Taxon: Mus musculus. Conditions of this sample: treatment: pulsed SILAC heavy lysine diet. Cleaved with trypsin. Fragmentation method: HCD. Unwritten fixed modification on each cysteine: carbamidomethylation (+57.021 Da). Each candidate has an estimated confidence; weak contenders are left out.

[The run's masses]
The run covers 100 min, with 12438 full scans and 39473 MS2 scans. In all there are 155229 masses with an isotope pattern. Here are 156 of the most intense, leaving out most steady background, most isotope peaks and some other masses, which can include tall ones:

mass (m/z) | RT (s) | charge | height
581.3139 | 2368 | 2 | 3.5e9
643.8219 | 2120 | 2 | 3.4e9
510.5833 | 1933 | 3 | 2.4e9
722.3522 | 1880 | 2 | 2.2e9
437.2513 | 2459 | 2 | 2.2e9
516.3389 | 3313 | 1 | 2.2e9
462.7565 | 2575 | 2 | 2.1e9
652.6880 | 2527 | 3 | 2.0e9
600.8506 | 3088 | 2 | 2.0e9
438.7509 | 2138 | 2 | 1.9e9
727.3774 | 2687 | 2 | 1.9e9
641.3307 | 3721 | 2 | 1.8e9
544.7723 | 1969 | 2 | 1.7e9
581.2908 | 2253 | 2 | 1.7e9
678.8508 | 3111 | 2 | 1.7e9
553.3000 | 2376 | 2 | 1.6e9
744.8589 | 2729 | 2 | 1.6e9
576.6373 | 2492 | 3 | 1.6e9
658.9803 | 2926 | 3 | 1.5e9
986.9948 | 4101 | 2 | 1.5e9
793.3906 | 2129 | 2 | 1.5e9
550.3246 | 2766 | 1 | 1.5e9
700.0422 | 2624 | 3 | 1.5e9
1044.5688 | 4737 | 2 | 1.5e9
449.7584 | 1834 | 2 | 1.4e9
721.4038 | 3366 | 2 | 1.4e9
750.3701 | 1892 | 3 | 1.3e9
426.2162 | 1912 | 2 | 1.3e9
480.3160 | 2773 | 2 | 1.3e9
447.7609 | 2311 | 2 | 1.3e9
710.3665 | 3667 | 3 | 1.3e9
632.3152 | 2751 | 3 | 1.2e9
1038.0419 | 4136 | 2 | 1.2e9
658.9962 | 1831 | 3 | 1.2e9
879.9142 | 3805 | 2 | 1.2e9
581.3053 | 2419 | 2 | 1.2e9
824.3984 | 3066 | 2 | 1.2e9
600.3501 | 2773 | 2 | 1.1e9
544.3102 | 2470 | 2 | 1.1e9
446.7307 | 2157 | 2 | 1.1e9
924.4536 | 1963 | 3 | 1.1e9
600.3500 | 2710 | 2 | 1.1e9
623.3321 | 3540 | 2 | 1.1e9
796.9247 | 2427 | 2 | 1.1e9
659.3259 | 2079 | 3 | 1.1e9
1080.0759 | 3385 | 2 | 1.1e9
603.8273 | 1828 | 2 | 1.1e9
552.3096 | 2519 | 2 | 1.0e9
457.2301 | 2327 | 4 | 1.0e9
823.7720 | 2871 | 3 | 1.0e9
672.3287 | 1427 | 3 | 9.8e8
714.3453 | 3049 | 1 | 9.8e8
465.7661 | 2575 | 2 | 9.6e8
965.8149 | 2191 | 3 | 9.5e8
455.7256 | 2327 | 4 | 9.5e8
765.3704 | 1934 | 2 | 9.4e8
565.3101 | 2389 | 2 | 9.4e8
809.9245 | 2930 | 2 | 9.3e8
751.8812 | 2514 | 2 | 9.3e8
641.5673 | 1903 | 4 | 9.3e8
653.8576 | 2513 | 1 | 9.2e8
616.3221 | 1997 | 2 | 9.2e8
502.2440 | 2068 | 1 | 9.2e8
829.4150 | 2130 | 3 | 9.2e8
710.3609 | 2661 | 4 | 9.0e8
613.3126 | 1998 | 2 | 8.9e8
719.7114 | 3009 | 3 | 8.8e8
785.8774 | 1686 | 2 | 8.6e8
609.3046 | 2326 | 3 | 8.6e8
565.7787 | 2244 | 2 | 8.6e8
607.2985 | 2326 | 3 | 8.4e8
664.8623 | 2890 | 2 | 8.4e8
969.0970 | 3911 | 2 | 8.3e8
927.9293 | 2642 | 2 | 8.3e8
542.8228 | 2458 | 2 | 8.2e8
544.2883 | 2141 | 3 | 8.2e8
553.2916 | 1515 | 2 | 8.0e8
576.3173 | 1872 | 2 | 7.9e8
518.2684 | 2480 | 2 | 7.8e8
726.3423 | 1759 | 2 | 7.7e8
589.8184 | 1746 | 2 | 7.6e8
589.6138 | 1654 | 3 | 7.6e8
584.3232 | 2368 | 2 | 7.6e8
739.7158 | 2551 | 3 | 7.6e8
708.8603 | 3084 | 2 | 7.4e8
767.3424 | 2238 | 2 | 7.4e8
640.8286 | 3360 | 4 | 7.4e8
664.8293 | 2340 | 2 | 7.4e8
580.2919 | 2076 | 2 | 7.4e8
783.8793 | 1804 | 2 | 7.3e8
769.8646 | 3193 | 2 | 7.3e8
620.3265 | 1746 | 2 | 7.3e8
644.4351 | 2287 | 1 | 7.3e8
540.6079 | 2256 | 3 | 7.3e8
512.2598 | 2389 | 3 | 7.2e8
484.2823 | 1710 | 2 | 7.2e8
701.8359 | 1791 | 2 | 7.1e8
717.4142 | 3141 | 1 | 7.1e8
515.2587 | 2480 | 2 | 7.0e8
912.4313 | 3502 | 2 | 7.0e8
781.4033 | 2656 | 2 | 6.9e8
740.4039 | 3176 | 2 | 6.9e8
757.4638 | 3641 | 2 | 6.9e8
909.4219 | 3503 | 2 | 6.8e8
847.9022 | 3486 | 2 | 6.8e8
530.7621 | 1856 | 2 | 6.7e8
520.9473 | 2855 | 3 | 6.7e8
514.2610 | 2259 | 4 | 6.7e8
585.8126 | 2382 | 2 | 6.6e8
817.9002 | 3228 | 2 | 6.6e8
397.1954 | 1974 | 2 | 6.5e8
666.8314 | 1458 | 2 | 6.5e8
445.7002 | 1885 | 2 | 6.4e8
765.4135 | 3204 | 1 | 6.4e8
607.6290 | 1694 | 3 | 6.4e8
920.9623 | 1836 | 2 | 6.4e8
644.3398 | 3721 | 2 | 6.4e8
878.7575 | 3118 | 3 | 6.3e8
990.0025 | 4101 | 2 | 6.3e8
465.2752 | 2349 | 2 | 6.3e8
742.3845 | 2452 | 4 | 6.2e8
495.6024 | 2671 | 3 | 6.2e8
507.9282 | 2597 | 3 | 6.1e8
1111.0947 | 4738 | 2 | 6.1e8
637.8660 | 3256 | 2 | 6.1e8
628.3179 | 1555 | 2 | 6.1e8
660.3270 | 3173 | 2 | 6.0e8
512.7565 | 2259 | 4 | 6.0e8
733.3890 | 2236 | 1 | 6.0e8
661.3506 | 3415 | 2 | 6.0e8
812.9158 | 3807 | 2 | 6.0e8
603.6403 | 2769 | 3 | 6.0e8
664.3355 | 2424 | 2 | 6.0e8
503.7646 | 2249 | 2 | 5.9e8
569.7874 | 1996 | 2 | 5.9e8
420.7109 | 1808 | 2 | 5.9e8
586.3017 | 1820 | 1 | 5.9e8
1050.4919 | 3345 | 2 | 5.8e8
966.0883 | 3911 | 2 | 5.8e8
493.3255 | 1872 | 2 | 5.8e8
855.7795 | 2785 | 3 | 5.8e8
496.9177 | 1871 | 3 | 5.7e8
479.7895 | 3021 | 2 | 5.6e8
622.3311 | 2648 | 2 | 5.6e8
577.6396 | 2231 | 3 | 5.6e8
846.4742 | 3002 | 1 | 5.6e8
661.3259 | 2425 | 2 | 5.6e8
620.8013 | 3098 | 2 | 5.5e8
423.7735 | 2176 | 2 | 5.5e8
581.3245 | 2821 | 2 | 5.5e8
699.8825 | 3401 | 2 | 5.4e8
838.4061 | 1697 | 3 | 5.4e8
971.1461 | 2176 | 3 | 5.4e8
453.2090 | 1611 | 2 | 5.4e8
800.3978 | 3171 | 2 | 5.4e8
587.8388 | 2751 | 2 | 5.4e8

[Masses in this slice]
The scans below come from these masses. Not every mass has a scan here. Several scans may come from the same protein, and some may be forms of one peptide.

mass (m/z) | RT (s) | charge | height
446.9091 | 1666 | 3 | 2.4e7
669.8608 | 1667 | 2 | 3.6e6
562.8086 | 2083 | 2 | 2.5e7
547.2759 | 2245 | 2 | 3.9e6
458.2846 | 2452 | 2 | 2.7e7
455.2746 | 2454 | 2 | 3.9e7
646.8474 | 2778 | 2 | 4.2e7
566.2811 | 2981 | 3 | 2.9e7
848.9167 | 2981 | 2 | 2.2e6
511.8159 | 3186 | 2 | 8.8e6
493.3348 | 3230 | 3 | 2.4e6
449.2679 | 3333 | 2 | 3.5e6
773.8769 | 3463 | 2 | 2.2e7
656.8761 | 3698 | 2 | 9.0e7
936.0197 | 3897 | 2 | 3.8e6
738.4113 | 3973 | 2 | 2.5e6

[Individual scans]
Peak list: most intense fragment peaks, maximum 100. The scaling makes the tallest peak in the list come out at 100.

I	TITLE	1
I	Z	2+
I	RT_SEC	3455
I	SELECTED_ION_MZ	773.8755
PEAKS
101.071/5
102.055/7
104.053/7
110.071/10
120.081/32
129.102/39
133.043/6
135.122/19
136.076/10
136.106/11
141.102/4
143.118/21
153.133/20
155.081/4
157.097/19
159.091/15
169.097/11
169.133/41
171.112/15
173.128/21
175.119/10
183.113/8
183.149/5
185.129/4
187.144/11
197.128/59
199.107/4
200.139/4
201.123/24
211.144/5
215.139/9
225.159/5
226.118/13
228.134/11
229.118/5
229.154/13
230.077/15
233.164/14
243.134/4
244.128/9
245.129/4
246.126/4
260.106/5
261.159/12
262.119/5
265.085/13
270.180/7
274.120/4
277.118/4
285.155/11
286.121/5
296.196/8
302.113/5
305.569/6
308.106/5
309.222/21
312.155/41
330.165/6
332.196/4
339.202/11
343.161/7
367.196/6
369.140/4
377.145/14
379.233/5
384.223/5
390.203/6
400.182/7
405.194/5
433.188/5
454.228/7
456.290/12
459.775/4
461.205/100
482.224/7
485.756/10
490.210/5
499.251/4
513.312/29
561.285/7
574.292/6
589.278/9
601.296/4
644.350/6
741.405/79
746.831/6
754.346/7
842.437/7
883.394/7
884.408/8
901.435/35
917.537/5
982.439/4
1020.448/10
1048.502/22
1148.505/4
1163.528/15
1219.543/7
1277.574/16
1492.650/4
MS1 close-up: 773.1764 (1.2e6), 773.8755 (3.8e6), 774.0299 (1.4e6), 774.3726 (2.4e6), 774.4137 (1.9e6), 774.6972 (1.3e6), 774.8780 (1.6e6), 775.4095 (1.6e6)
Peak identities: y1 +K[Label:13C(6)] (153.13), y3 +GV (309.22), y4 +F (456.29), y5 +G (513.31), y6 +M (644.35), y7 +P (741.41), y8 +C (901.44), y9 +F (1048.50), y10 +D (1163.53), y11 +N (1277.57), b2 +VG (157.10), b3 +I (270.18), b4 +N (384.22), b5 +D (499.25), y1-H2O (135.12), y1-NH3 (136.11), y8-NH3 (884.41), b4-NH3 (367.20), b5-NH3 (482.22), a2 (129.10), GFG internal (262.12), GIN internal (285.16), PMG internal (286.12), IND internal (343.16), NDF internal (377.15), GIND internal (400.18), PMGF internal (433.19), PMGFG internal (490.21), PMGFGV internal (589.28), imm M (104.05), imm F (120.08), imm C(cam) (133.04)
Proposed peptide: VGINDFCPMGFGVK[Label:13C(6)]
Est. probability: 0.99
Protein: Biglycan (Bgn, P28653)

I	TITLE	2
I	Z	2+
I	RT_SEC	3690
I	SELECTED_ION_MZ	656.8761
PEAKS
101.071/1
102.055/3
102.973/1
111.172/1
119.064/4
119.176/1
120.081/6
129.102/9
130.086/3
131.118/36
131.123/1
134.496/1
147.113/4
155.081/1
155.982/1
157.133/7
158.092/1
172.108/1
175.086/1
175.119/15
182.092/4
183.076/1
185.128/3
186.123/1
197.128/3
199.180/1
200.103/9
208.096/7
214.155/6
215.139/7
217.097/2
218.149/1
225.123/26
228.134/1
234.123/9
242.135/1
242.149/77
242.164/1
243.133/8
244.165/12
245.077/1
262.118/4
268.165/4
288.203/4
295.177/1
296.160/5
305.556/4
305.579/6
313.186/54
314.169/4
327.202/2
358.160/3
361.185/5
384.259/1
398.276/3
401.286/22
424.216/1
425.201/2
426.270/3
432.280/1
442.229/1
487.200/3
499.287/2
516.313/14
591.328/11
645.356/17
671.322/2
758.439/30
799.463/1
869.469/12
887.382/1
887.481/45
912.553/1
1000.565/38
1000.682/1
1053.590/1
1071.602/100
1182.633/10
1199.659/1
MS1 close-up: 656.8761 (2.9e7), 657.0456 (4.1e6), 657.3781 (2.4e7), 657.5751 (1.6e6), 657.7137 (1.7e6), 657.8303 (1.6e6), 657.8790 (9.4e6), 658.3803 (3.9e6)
Peak identities: y1 +R (175.12), y2 +L (288.20), y3 +L (401.29), y4 +D (516.31), y5 +E (645.36), y6 +L (758.44), y7 +E (887.48), y8 +I (1000.57), y9 +A (1071.60), y10 +Q (1199.66), b2 +IQ (242.15), b3 +A (313.19), b4 +I (426.27), y1-NH3 (158.09), y3-NH3 (384.26), y4-NH3 (499.29), y7-H2O (869.47), y9-H2O (1053.59), y10-NH3 (1182.63), y10-H2O++ (591.33), b2-NH3 (225.12), b3-H2O (295.18), b3-NH3 (296.16), a2 (214.16), a4 (398.28), AI-CO internal (157.13), QA-CO internal (172.11), AI internal (185.13), QA internal (200.10), IE-CO internal (215.14), IE internal (243.13), ED internal (245.08), AIE internal (314.17), LED internal (358.16), QAIE internal (442.23), ELED internal (487.20), imm Q (101.07), imm E (102.06)
Proposed peptide: IQAIELEDLLR
Est. probability: 0.99
Protein: Biglycan (Bgn, P28653)

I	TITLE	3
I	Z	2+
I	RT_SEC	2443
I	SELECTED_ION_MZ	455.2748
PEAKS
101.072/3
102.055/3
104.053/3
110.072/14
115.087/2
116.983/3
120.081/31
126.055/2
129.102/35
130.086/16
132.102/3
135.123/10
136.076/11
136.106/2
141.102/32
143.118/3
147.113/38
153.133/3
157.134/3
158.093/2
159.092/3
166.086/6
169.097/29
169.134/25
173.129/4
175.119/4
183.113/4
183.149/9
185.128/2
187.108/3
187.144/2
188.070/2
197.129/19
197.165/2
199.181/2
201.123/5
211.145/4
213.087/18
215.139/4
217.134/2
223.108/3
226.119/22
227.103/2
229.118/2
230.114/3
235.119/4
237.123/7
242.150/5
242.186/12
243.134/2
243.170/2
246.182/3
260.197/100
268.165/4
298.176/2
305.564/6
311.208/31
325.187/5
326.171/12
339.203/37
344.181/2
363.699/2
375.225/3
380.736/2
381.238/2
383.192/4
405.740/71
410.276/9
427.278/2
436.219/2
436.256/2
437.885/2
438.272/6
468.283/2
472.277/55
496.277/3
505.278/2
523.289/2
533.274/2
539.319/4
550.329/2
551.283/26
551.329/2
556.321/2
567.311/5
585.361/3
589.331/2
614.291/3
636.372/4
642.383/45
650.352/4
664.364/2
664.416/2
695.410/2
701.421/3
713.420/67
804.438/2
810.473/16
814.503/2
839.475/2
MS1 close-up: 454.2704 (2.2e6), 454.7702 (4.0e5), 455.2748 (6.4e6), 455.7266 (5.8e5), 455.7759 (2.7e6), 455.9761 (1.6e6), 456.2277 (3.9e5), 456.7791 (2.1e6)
Peak identities: y1 +K (147.11), y2 +L (260.20), y3 +D (375.23), y4 +P (472.28), y5 +L (585.36), y6 +G (642.38), y7 +A (713.42), y8 +P (810.47), y8++ (405.74), b2 +VP (197.13), b3 +A (268.17), b4 +G (325.19), b5 +L (438.27), b7 +PD (650.35), y1-H2O (129.10), y1-NH3 (130.09), y2-H2O (242.19), y2-NH3 (243.17), y7-H2O (695.41), a2 (169.13), a5 (410.28), PA-CO internal (141.10), PA internal (169.10), LP-CO internal (183.15), DL-CO internal (201.12), LP internal (211.15), PD internal (213.09), PAG internal (226.12), DL internal (229.12), AGL internal (242.15), LPD internal (326.17), PAGL internal (339.20), GLPD internal (383.19), PAGLP internal (436.26), PAGLPD internal (551.28)
Proposed peptide: VPAGLPDLK
Est. probability: 0.99
Protein: Biglycan (Bgn, P28653)

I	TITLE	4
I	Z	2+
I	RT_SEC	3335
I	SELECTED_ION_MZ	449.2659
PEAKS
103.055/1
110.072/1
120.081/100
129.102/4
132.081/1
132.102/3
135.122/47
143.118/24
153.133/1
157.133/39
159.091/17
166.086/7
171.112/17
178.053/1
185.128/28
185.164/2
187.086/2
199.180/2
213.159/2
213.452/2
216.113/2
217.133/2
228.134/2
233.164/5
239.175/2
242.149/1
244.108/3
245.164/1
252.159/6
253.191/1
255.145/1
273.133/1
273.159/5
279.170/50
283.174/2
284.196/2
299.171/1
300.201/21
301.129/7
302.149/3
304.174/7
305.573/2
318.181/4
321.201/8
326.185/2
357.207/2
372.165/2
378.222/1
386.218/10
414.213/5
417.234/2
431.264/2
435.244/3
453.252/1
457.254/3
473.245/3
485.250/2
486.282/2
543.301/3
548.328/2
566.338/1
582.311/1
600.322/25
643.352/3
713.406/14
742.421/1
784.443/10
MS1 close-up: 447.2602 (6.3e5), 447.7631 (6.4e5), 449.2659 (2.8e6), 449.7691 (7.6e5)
Peak identities: y1 +K[Label:13C(6)] (153.13), y2 +F (300.20), y4 +HY (600.32), y5 +I (713.41), y5++ (357.21), y6 +A (784.44), b2 +IA (185.13), y1-H2O (135.12), y2-NH3 (283.17), y4-H2O (582.31), a2 (157.13), HY-CO internal (273.13), HY internal (301.13), IHY internal (414.21), AIHY internal (485.25), imm H (110.07), imm F (120.08)
Proposed peptide: IAIHYFK[Label:13C(6)]
Est. probability: 0.98
Protein: Voltage-gated inwardly rectifying potassium channel KCNH7 (Kcnh7, Q9ER47)

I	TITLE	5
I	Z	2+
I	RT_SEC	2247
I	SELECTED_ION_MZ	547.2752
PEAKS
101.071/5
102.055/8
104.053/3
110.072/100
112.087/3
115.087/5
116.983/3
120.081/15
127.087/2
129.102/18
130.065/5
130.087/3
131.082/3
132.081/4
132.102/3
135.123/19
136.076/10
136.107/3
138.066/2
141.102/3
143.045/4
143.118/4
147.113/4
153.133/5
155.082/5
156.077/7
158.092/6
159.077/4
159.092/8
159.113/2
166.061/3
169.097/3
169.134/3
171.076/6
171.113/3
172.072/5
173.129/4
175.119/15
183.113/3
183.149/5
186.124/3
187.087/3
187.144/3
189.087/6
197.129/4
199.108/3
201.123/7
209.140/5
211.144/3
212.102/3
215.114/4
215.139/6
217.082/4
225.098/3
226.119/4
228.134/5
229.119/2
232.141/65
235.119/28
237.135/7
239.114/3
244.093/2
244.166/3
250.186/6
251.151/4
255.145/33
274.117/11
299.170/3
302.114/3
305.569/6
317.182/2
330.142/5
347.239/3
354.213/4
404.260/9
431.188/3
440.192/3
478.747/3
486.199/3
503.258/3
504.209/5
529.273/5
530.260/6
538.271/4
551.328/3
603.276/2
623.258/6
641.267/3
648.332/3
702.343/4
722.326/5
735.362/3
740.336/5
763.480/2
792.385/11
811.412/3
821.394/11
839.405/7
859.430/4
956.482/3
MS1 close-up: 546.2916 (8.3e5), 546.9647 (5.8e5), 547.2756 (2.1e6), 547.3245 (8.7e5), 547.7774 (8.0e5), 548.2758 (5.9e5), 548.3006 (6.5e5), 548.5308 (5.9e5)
Peak identities: y2 +HV (255.15), y3 +V (354.21), y8 (859.43), y9 +P (956.48), y9++ (478.75), b2 +HP (235.12), b6 (641.27), b7 +V (740.34), b8 +V (839.41), y2-H2O (237.14), b6-H2O (623.26), b7-H2O (722.33), b8-H2O (821.39), a8 (811.41), p-H2O++ (538.27), PGSFD internal (504.21), PGSFDV internal (603.28), imm H (110.07), imm F (120.08)
Proposed peptide: HPGSFDVVHV
Est. probability: 0.98
Protein: Small ribosomal subunit protein eS4 (Rps4x, P62702)

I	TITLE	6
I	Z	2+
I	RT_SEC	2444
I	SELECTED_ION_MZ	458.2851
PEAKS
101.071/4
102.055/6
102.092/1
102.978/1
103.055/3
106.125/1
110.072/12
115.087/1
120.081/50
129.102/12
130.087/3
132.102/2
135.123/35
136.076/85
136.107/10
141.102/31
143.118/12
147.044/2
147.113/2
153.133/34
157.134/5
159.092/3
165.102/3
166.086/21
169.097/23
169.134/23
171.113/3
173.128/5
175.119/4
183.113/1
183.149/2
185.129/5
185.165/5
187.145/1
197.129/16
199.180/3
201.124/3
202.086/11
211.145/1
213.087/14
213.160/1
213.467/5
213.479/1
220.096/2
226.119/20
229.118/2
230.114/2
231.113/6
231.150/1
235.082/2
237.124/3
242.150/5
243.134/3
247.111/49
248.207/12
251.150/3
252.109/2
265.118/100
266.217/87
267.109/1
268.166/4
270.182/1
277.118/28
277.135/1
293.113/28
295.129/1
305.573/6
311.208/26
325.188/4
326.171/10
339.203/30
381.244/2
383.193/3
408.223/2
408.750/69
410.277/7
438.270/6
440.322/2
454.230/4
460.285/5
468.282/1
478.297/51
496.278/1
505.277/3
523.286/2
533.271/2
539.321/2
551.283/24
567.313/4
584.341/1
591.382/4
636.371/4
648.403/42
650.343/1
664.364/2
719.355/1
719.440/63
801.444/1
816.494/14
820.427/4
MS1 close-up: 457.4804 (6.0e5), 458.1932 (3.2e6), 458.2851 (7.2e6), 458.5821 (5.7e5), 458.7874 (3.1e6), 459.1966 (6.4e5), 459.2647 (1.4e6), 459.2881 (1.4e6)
Compared with scan 3, the neutral mass is about 6.02 Da heavier. Shared peaks include that scan's b2, b3, b4 and b5. Shifted by that mass: scan 3's y1 to 153.13, y2 to 266.22, y3 to 381.24, y4 to 478.30, y5 to 591.38.
Peak identities: y1 +K[Label:13C(6)] (153.13), y2 +L (266.22), y3 +D (381.24), y4 +P (478.30), y5 +L (591.38), y6 +G (648.40), y7 +A (719.44), y8 +P (816.49), y8++ (408.75), b2 +VP (197.13), b3 +A (268.17), b4 +G (325.19), b5 +L (438.27), y1-H2O (135.12), y1-NH3 (136.11), y2-H2O (248.21), y4-H2O (460.29), a2 (169.13), a5 (410.28), PAG internal (226.12), AGL internal (242.15), LPD internal (326.17), PAGL internal (339.20), GLPD internal (383.19), PAGLPD internal (551.28)
Proposed peptide: VPAGLPDLK[Label:13C(6)]
Est. probability: 0.99
Protein: Biglycan (Bgn, P28653)

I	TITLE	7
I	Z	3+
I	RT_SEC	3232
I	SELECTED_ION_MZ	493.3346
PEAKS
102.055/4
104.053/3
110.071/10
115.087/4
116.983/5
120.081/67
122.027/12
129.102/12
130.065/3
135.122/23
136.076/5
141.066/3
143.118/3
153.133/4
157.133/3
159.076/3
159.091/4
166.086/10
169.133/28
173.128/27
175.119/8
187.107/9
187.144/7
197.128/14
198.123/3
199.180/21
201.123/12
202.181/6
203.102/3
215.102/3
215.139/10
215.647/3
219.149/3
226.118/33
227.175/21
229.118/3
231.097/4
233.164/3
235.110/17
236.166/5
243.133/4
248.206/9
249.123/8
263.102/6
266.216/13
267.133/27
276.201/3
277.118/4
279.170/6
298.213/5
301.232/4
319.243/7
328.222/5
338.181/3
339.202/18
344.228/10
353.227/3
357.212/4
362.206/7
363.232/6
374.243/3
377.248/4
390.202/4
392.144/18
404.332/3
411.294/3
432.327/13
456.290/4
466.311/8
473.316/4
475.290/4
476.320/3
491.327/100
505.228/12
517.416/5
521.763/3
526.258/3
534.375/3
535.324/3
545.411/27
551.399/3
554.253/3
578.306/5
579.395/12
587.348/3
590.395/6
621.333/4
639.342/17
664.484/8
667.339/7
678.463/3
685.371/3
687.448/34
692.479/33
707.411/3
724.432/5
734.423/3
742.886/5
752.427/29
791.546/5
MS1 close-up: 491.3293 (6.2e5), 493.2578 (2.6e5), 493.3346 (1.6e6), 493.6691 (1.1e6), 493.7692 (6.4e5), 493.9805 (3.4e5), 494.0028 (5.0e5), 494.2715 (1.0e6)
Peak identities: y1 +K[Label:13C(6)] (153.13), y2 +L (266.22), y4 +PQ (491.33), y5 +V (590.40), y6 +P (687.45), y6++ (344.23), b3 +K[Label:13C(6)]AI (319.24), b4 +I (432.33), b5 +I (545.41), b6 +F (692.48), b7 +V (791.55), y1-H2O (135.12), y2-H2O (248.21), y3-NH3 (377.25), y4-H2O (473.32), b3-H2O (301.23), a4 (404.33), a5 (517.42), a6 (664.48), AII internal (298.21), PQL internal (339.20), IIF internal (374.24), AIII internal (411.29), PVPQL internal (535.32), imm F (120.08)
Proposed peptide: K[Label:13C(6)]AIIIFVPVPQLK[Label:13C(6)]
Est. probability: 0.99
Protein: Small ribosomal subunit protein eS7 (Rps7, P62082)

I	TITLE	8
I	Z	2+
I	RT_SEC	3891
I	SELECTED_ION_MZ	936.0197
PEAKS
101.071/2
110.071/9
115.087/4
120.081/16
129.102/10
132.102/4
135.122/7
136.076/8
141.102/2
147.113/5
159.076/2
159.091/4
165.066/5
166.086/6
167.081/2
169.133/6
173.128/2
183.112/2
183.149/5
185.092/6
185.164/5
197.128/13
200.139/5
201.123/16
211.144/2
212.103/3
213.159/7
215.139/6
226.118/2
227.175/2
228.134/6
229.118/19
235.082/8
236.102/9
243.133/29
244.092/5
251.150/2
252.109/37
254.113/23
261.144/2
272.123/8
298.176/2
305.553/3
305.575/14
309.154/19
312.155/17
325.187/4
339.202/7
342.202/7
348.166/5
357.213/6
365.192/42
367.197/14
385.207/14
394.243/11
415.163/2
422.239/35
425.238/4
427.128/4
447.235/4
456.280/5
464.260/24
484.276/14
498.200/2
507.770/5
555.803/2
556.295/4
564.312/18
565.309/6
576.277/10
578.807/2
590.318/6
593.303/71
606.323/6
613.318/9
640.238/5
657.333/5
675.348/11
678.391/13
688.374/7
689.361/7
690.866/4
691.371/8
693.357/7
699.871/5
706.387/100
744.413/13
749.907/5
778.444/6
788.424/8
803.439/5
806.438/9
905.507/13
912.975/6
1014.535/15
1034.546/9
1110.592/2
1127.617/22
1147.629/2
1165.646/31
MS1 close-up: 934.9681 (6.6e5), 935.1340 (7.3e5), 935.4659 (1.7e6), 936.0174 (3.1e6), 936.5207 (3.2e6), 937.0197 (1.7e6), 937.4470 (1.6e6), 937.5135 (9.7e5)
Peak identities: y1 +L (132.10), y2 +E (261.14), y7 (744.41), y11 (1165.65), b2 +NH (252.11), b3 +L (365.19), b4 +V (464.26), b5 +E (593.30), b6 +I (706.39), b7 +P (803.44), b9 +PN (1014.54), b9++ (507.77), b10 +L (1127.62), b10++ (564.31), b13++ +PSS (699.87), y2-H2O (243.13), y3-H2O (342.20), y11-H2O (1147.63), b2-NH3 (235.08), b3-NH3 (348.17), b4-NH3 (447.24), b5-NH3 (576.28), b6-H2O (688.37), b6-NH3 (689.36), b10-NH3 (1110.59), b10-NH3++ (555.80), b13-H2O++ (690.87), a5 (565.31), a6 (678.39), PS-H2O internal (167.08), SL-CO internal (173.13), SL-H2O internal (183.11), IP-CO internal (183.15), PS internal (185.09), LV-CO internal (185.16), NL-CO internal (200.14), SL internal (201.12), IP internal (211.14), PN internal (212.10), LV internal (213.16), NL internal (228.13), VE internal (229.12), HL internal (251.15), PSS-H2O internal (254.11), PSS internal (272.12), LPS internal (298.18), PPN internal (309.15), PNL internal (325.19), LPSS internal (385.21), IPPN internal (422.24), PSSLV internal (484.28), PPNLPS internal (606.32), PSSLVE internal (613.32), imm H (110.07)
Proposed peptide: NHLVEIPPNLPSSLVEL
Est. probability: 0.99
Protein: Biglycan (Bgn, P28653)

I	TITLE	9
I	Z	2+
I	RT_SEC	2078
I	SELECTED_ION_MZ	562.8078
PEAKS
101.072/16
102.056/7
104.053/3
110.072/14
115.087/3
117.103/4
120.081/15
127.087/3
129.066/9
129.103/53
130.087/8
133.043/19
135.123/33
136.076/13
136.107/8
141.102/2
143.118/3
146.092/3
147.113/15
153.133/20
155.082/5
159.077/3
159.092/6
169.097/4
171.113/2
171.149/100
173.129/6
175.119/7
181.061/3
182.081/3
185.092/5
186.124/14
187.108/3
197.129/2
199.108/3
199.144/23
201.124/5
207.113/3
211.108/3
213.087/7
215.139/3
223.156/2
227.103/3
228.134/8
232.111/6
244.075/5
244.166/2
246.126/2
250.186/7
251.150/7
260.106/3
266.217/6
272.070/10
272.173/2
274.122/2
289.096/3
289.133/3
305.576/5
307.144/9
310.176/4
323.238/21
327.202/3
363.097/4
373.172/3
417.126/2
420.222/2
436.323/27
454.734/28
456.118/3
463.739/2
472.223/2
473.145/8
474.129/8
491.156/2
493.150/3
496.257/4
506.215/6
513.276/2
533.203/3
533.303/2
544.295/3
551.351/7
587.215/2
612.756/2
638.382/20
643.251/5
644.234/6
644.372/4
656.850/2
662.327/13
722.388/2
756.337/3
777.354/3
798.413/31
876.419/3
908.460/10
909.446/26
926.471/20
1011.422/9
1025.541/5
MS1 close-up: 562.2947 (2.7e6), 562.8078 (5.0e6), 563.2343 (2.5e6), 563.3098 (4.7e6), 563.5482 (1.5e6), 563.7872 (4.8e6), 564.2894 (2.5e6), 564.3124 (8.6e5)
Peak identities: y1 +K[Label:13C(6)] (153.13), y2 +L (266.22), y3 +G (323.24), y4 +L (436.32), y5 +D (551.35), y6 +S (638.38), y7 +C (798.41), y8 +Q (926.47), y8++ (463.74), y9 +V (1025.54), y9++ (513.28), b2 +VV (199.14), b3 +Q (327.20), y1-H2O (135.12), y1-NH3 (136.11), y8-H2O (908.46), y8-NH3 (909.45), y8-H2O++ (454.73), b3-NH3 (310.18), a2 (171.15), LG-CO internal (143.12), LG internal (171.11), VQ internal (228.13), QC internal (289.10), CSD internal (363.10), SDLG internal (373.17), QCSD internal (491.16), imm Q (101.07), imm C(cam) (133.04)
Proposed peptide: VVQCSDLGLK[Label:13C(6)]
Est. probability: 0.99
Protein: Biglycan (Bgn, P28653)

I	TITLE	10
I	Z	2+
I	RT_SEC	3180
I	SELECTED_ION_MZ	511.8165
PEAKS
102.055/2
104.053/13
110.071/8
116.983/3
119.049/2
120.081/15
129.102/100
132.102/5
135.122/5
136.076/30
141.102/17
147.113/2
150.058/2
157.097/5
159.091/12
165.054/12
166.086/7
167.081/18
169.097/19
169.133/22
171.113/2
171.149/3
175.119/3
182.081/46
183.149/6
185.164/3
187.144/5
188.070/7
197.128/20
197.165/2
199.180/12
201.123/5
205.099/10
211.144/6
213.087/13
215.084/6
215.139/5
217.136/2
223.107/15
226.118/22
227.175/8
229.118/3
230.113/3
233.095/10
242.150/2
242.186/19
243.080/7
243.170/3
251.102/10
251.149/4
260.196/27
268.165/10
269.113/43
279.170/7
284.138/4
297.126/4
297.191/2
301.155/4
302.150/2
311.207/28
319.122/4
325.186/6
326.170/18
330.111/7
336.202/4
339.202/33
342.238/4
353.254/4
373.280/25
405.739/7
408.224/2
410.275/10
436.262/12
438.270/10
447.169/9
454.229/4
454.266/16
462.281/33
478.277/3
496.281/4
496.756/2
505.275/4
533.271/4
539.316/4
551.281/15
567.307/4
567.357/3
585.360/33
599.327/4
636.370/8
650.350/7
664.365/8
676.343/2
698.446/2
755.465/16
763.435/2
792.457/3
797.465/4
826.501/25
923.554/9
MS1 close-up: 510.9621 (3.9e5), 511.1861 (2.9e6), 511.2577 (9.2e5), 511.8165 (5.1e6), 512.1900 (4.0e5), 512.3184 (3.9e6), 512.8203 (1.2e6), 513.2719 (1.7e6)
Against scan 3, this peptide measures about 113.08 Da heavier. Shared peaks include that scan's b2, b3, b4, b5 and b7. Shifted by that mass: scan 3's y1 to 260.20 (y2 here), y2 to 373.28 (y3 here), y4 to 585.36 (y5 here), y5 to 698.45 (y6 here), y6 to 755.47 (y7 here).
Peak identities: y1 +L (132.10), y2 +K (260.20), y3 +L (373.28), y5 +PD (585.36), y6 +L (698.45), y7 +G (755.47), y8 +A (826.50), y9 +P (923.55), y9++ (462.28), b2 +VP (197.13), b3 +A (268.17), b4 +G (325.19), b5 +L (438.27), b7 +PD (650.35), b8 +L (763.44), y2-H2O (242.19), y2-NH3 (243.17), a2 (169.13), a4 (297.19), a5 (410.28), PAG internal (226.12), AGL internal (242.15), LPD internal (326.17), PAGL internal (339.20), PDLK internal (454.27), PAGLPD internal (551.28)
Proposed peptide: VPAGLPDLKL
Est. probability: 0.99
Protein: Biglycan (Bgn, P28653)

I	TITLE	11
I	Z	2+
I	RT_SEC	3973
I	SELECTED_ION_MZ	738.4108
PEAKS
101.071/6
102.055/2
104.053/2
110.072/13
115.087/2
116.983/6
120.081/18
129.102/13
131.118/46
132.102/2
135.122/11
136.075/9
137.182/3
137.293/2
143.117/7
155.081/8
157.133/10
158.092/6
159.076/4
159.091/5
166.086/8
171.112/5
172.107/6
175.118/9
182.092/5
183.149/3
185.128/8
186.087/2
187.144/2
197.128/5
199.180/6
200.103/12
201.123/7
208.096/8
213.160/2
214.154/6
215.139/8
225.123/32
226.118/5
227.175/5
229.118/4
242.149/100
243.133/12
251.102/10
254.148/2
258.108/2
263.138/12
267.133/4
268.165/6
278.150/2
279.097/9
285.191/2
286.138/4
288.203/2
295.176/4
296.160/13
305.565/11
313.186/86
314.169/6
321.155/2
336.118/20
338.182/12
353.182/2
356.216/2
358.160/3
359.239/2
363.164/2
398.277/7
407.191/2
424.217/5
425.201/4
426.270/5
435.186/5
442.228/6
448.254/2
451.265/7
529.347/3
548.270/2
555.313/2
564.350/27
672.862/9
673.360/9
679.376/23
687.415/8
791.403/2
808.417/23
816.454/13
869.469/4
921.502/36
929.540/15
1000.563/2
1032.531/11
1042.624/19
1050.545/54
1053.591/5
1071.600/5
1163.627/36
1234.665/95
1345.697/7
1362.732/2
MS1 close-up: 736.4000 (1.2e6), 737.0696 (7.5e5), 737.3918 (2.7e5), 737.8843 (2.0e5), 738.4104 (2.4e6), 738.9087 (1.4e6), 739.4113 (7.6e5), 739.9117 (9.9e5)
Relative to scan 2, the neutral mass is about 163.07 Da heavier. Shared peaks include that scan's b2, b3 and b4. Moved by the same mass: scan 2's y1 to 338.18 (y2 here), y2 to 451.27 (y3 here), y3 to 564.35 (y4 here), y4 to 679.38 (y5 here), y5 to 808.42 (y6 here).
Peak identities: y2 +RY (338.18), y3 +L (451.27), y4 +L (564.35), y5 +D (679.38), y6 +E (808.42), y7 +L (921.50), y8 +E (1050.55), y9 +I (1163.63), y10 +A (1234.67), y11 +Q (1362.73), b2 +IQ (242.15), b3 +A (313.19), b4 +I (426.27), b5 +E (555.31), y2-NH3 (321.16), y8-H2O (1032.53), y11-NH3 (1345.70), y11-H2O++ (672.86), b2-NH3 (225.12), b3-H2O (295.18), b3-NH3 (296.16), a2 (214.15), a3 (285.19), a4 (398.28), AI-CO internal (157.13), QA-CO internal (172.11), AI internal (185.13), LL-CO internal (199.18), QA internal (200.10), DL-CO internal (201.12), IE-CO internal (215.14), LL internal (227.18), DL internal (229.12), IE internal (243.13), AIE internal (314.17), IEL internal (356.22), LED internal (358.16), QAIE internal (442.23), imm Q (101.07), imm E (102.06), imm Y (136.08), y11-H2O++ 13C (673.36)
Proposed peptide: IQAIELEDLLRY
Est. probability: 0.99
Protein: Biglycan (Bgn, P28653)

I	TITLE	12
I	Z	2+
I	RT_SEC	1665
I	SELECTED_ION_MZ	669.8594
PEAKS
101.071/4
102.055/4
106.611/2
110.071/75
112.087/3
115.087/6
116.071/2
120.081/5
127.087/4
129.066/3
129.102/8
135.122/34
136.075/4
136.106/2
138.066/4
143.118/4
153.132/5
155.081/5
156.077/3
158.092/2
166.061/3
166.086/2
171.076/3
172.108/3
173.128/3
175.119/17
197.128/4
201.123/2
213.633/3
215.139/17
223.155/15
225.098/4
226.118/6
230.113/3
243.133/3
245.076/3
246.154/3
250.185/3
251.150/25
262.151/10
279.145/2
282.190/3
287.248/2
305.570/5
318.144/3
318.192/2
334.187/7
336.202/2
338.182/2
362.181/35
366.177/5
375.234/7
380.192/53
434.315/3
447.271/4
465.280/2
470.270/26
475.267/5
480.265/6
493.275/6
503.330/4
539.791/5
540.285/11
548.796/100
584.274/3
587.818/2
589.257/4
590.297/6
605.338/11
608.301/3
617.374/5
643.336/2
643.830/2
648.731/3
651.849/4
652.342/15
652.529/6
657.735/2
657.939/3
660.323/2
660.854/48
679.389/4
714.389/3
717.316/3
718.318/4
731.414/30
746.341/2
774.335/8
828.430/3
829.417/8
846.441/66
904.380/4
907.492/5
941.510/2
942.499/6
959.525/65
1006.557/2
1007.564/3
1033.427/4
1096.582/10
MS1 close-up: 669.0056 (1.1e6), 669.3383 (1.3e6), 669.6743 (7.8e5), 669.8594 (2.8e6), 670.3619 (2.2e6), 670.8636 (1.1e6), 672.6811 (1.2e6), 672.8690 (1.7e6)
Peak identities: y1 +R (175.12), y2 +S (262.15), y3 +L (375.23), y4 +K (503.33), y5 +N (617.37), y6 +N (731.41), y7 +D (846.44), y8 +L (959.53), y8++ (480.27), y9 +H (1096.58), y9++ (548.80), y10++ +L (605.34), b2 +EL (243.13), b3 +H (380.19), b4 +L (493.28), b5 +D (608.30), y1-NH3 (158.09), y6-NH3 (714.39), y7-H2O (828.43), y7-NH3 (829.42), y8-H2O (941.51), y8-NH3 (942.50), y9-H2O++ (539.79), y9-NH3++ (540.29), b3-H2O (362.18), b4-H2O (475.27), b5-H2O (590.30), a1 (102.06), a2 (215.14), a4 (465.28), p-H2O++ (660.85), LS-CO internal (173.13), LS internal (201.12), LH-CO internal (223.16), LH internal (251.15), HLD internal (366.18), NNKL internal (470.27), imm H (110.07), imm R-NH3 (112.09)
Proposed peptide: ELHLDNNKLSR
Est. probability: 0.99
Protein: Biglycan (Bgn, P28653)

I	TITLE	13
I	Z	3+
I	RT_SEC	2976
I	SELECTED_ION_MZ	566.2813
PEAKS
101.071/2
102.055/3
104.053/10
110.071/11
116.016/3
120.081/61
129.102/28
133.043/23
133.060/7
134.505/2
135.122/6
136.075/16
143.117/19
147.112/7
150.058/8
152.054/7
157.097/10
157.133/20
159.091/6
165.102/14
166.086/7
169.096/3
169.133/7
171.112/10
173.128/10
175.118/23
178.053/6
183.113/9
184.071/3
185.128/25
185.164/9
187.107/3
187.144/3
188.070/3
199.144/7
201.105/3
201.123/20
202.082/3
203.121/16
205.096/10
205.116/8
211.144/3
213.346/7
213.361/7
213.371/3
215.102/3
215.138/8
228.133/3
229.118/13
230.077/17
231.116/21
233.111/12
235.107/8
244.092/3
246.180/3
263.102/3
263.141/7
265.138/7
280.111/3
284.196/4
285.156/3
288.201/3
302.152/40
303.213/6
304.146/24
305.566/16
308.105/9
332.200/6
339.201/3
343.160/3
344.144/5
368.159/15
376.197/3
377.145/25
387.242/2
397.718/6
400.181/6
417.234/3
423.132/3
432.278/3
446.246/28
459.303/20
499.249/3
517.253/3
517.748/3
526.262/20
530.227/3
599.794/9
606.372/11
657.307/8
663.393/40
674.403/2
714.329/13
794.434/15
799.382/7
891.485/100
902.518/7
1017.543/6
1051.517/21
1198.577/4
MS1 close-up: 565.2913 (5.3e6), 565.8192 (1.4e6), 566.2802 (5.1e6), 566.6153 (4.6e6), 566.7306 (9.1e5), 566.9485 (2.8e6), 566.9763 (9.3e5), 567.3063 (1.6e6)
Against scan 1, this peptide measures about 150.09 Da heavier. Shared peaks include scan 1's b2 and b5. Shifted by that mass: scan 1's y1 to 303.21 (y2 here), y3 to 459.30 (y4 here), y4 to 606.37 (y5 here), y5 to 663.39 (y6 here), y6 to 794.43 (y7 here).
Peak identities: y1 +R (175.12), y2 +K (303.21), y4 +GV (459.30), y5 +F (606.37), y6 +G (663.39), y6++ (332.20), y7 +M (794.43), y7++ (397.72), y8 +P (891.49), y8++ (446.25), y9 +C (1051.52), y9++ (526.26), y10 +F (1198.58), y10++ (599.79), y11++ +D (657.31), y12++ +N (714.33), y14++ +GI (799.38), b2 +VG (157.10), b5 +IND (499.25), y9-NH3++ (517.75), a2 (129.10), GI-CO internal (143.12), GI internal (171.11), ND-CO internal (202.08), GF internal (205.10), IN internal (228.13), ND internal (230.08), DF-CO internal (235.11), DF internal (263.10), FC-CO internal (280.11), GIN internal (285.16), FC internal (308.11), IND internal (343.16), NDF internal (377.15), GIND internal (400.18), DFC internal (423.13), imm M (104.05), imm F (120.08), imm C(cam) (133.04)
Proposed peptide: VGINDFCPMGFGVKR
Est. probability: 0.99
Protein: Biglycan (Bgn, P28653)

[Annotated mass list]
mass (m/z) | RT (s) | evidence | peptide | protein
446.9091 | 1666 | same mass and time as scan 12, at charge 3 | ELHLDNNKLSR | Bgn
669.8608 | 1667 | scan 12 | ELHLDNNKLSR | Bgn
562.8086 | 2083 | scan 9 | VVQCSDLGLK[Label:13C(6)] | Bgn
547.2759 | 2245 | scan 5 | HPGSFDVVHV | Rps4x
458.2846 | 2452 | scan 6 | VPAGLPDLK[Label:13C(6)] | Bgn
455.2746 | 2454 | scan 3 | VPAGLPDLK | Bgn
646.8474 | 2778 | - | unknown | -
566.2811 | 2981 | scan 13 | VGINDFCPMGFGVKR | Bgn
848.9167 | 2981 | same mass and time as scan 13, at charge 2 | VGINDFCPMGFGVKR | Bgn
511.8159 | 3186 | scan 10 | VPAGLPDLKL | Bgn
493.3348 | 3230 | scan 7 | K[Label:13C(6)]AIIIFVPVPQLK[Label:13C(6)] | Rps7
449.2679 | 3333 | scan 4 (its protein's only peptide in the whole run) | IAIHYFK[Label:13C(6)] | Kcnh7 (rests on one peptide)
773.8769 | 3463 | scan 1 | VGINDFCPMGFGVK[Label:13C(6)] | Bgn
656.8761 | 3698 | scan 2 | IQAIELEDLLR | Bgn
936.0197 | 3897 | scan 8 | NHLVEIPPNLPSSLVEL | Bgn
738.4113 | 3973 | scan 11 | IQAIELEDLLRY | Bgn

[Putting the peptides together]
- Scans 1, 2, 3, 6, 8, 9, 10, 11, 12 and 13: 9 peptides of Biglycan (Bgn, P28653). These scans cover residues 74-83, 149-165, 242-253, 282-302 and 316-330 of its 369 residues.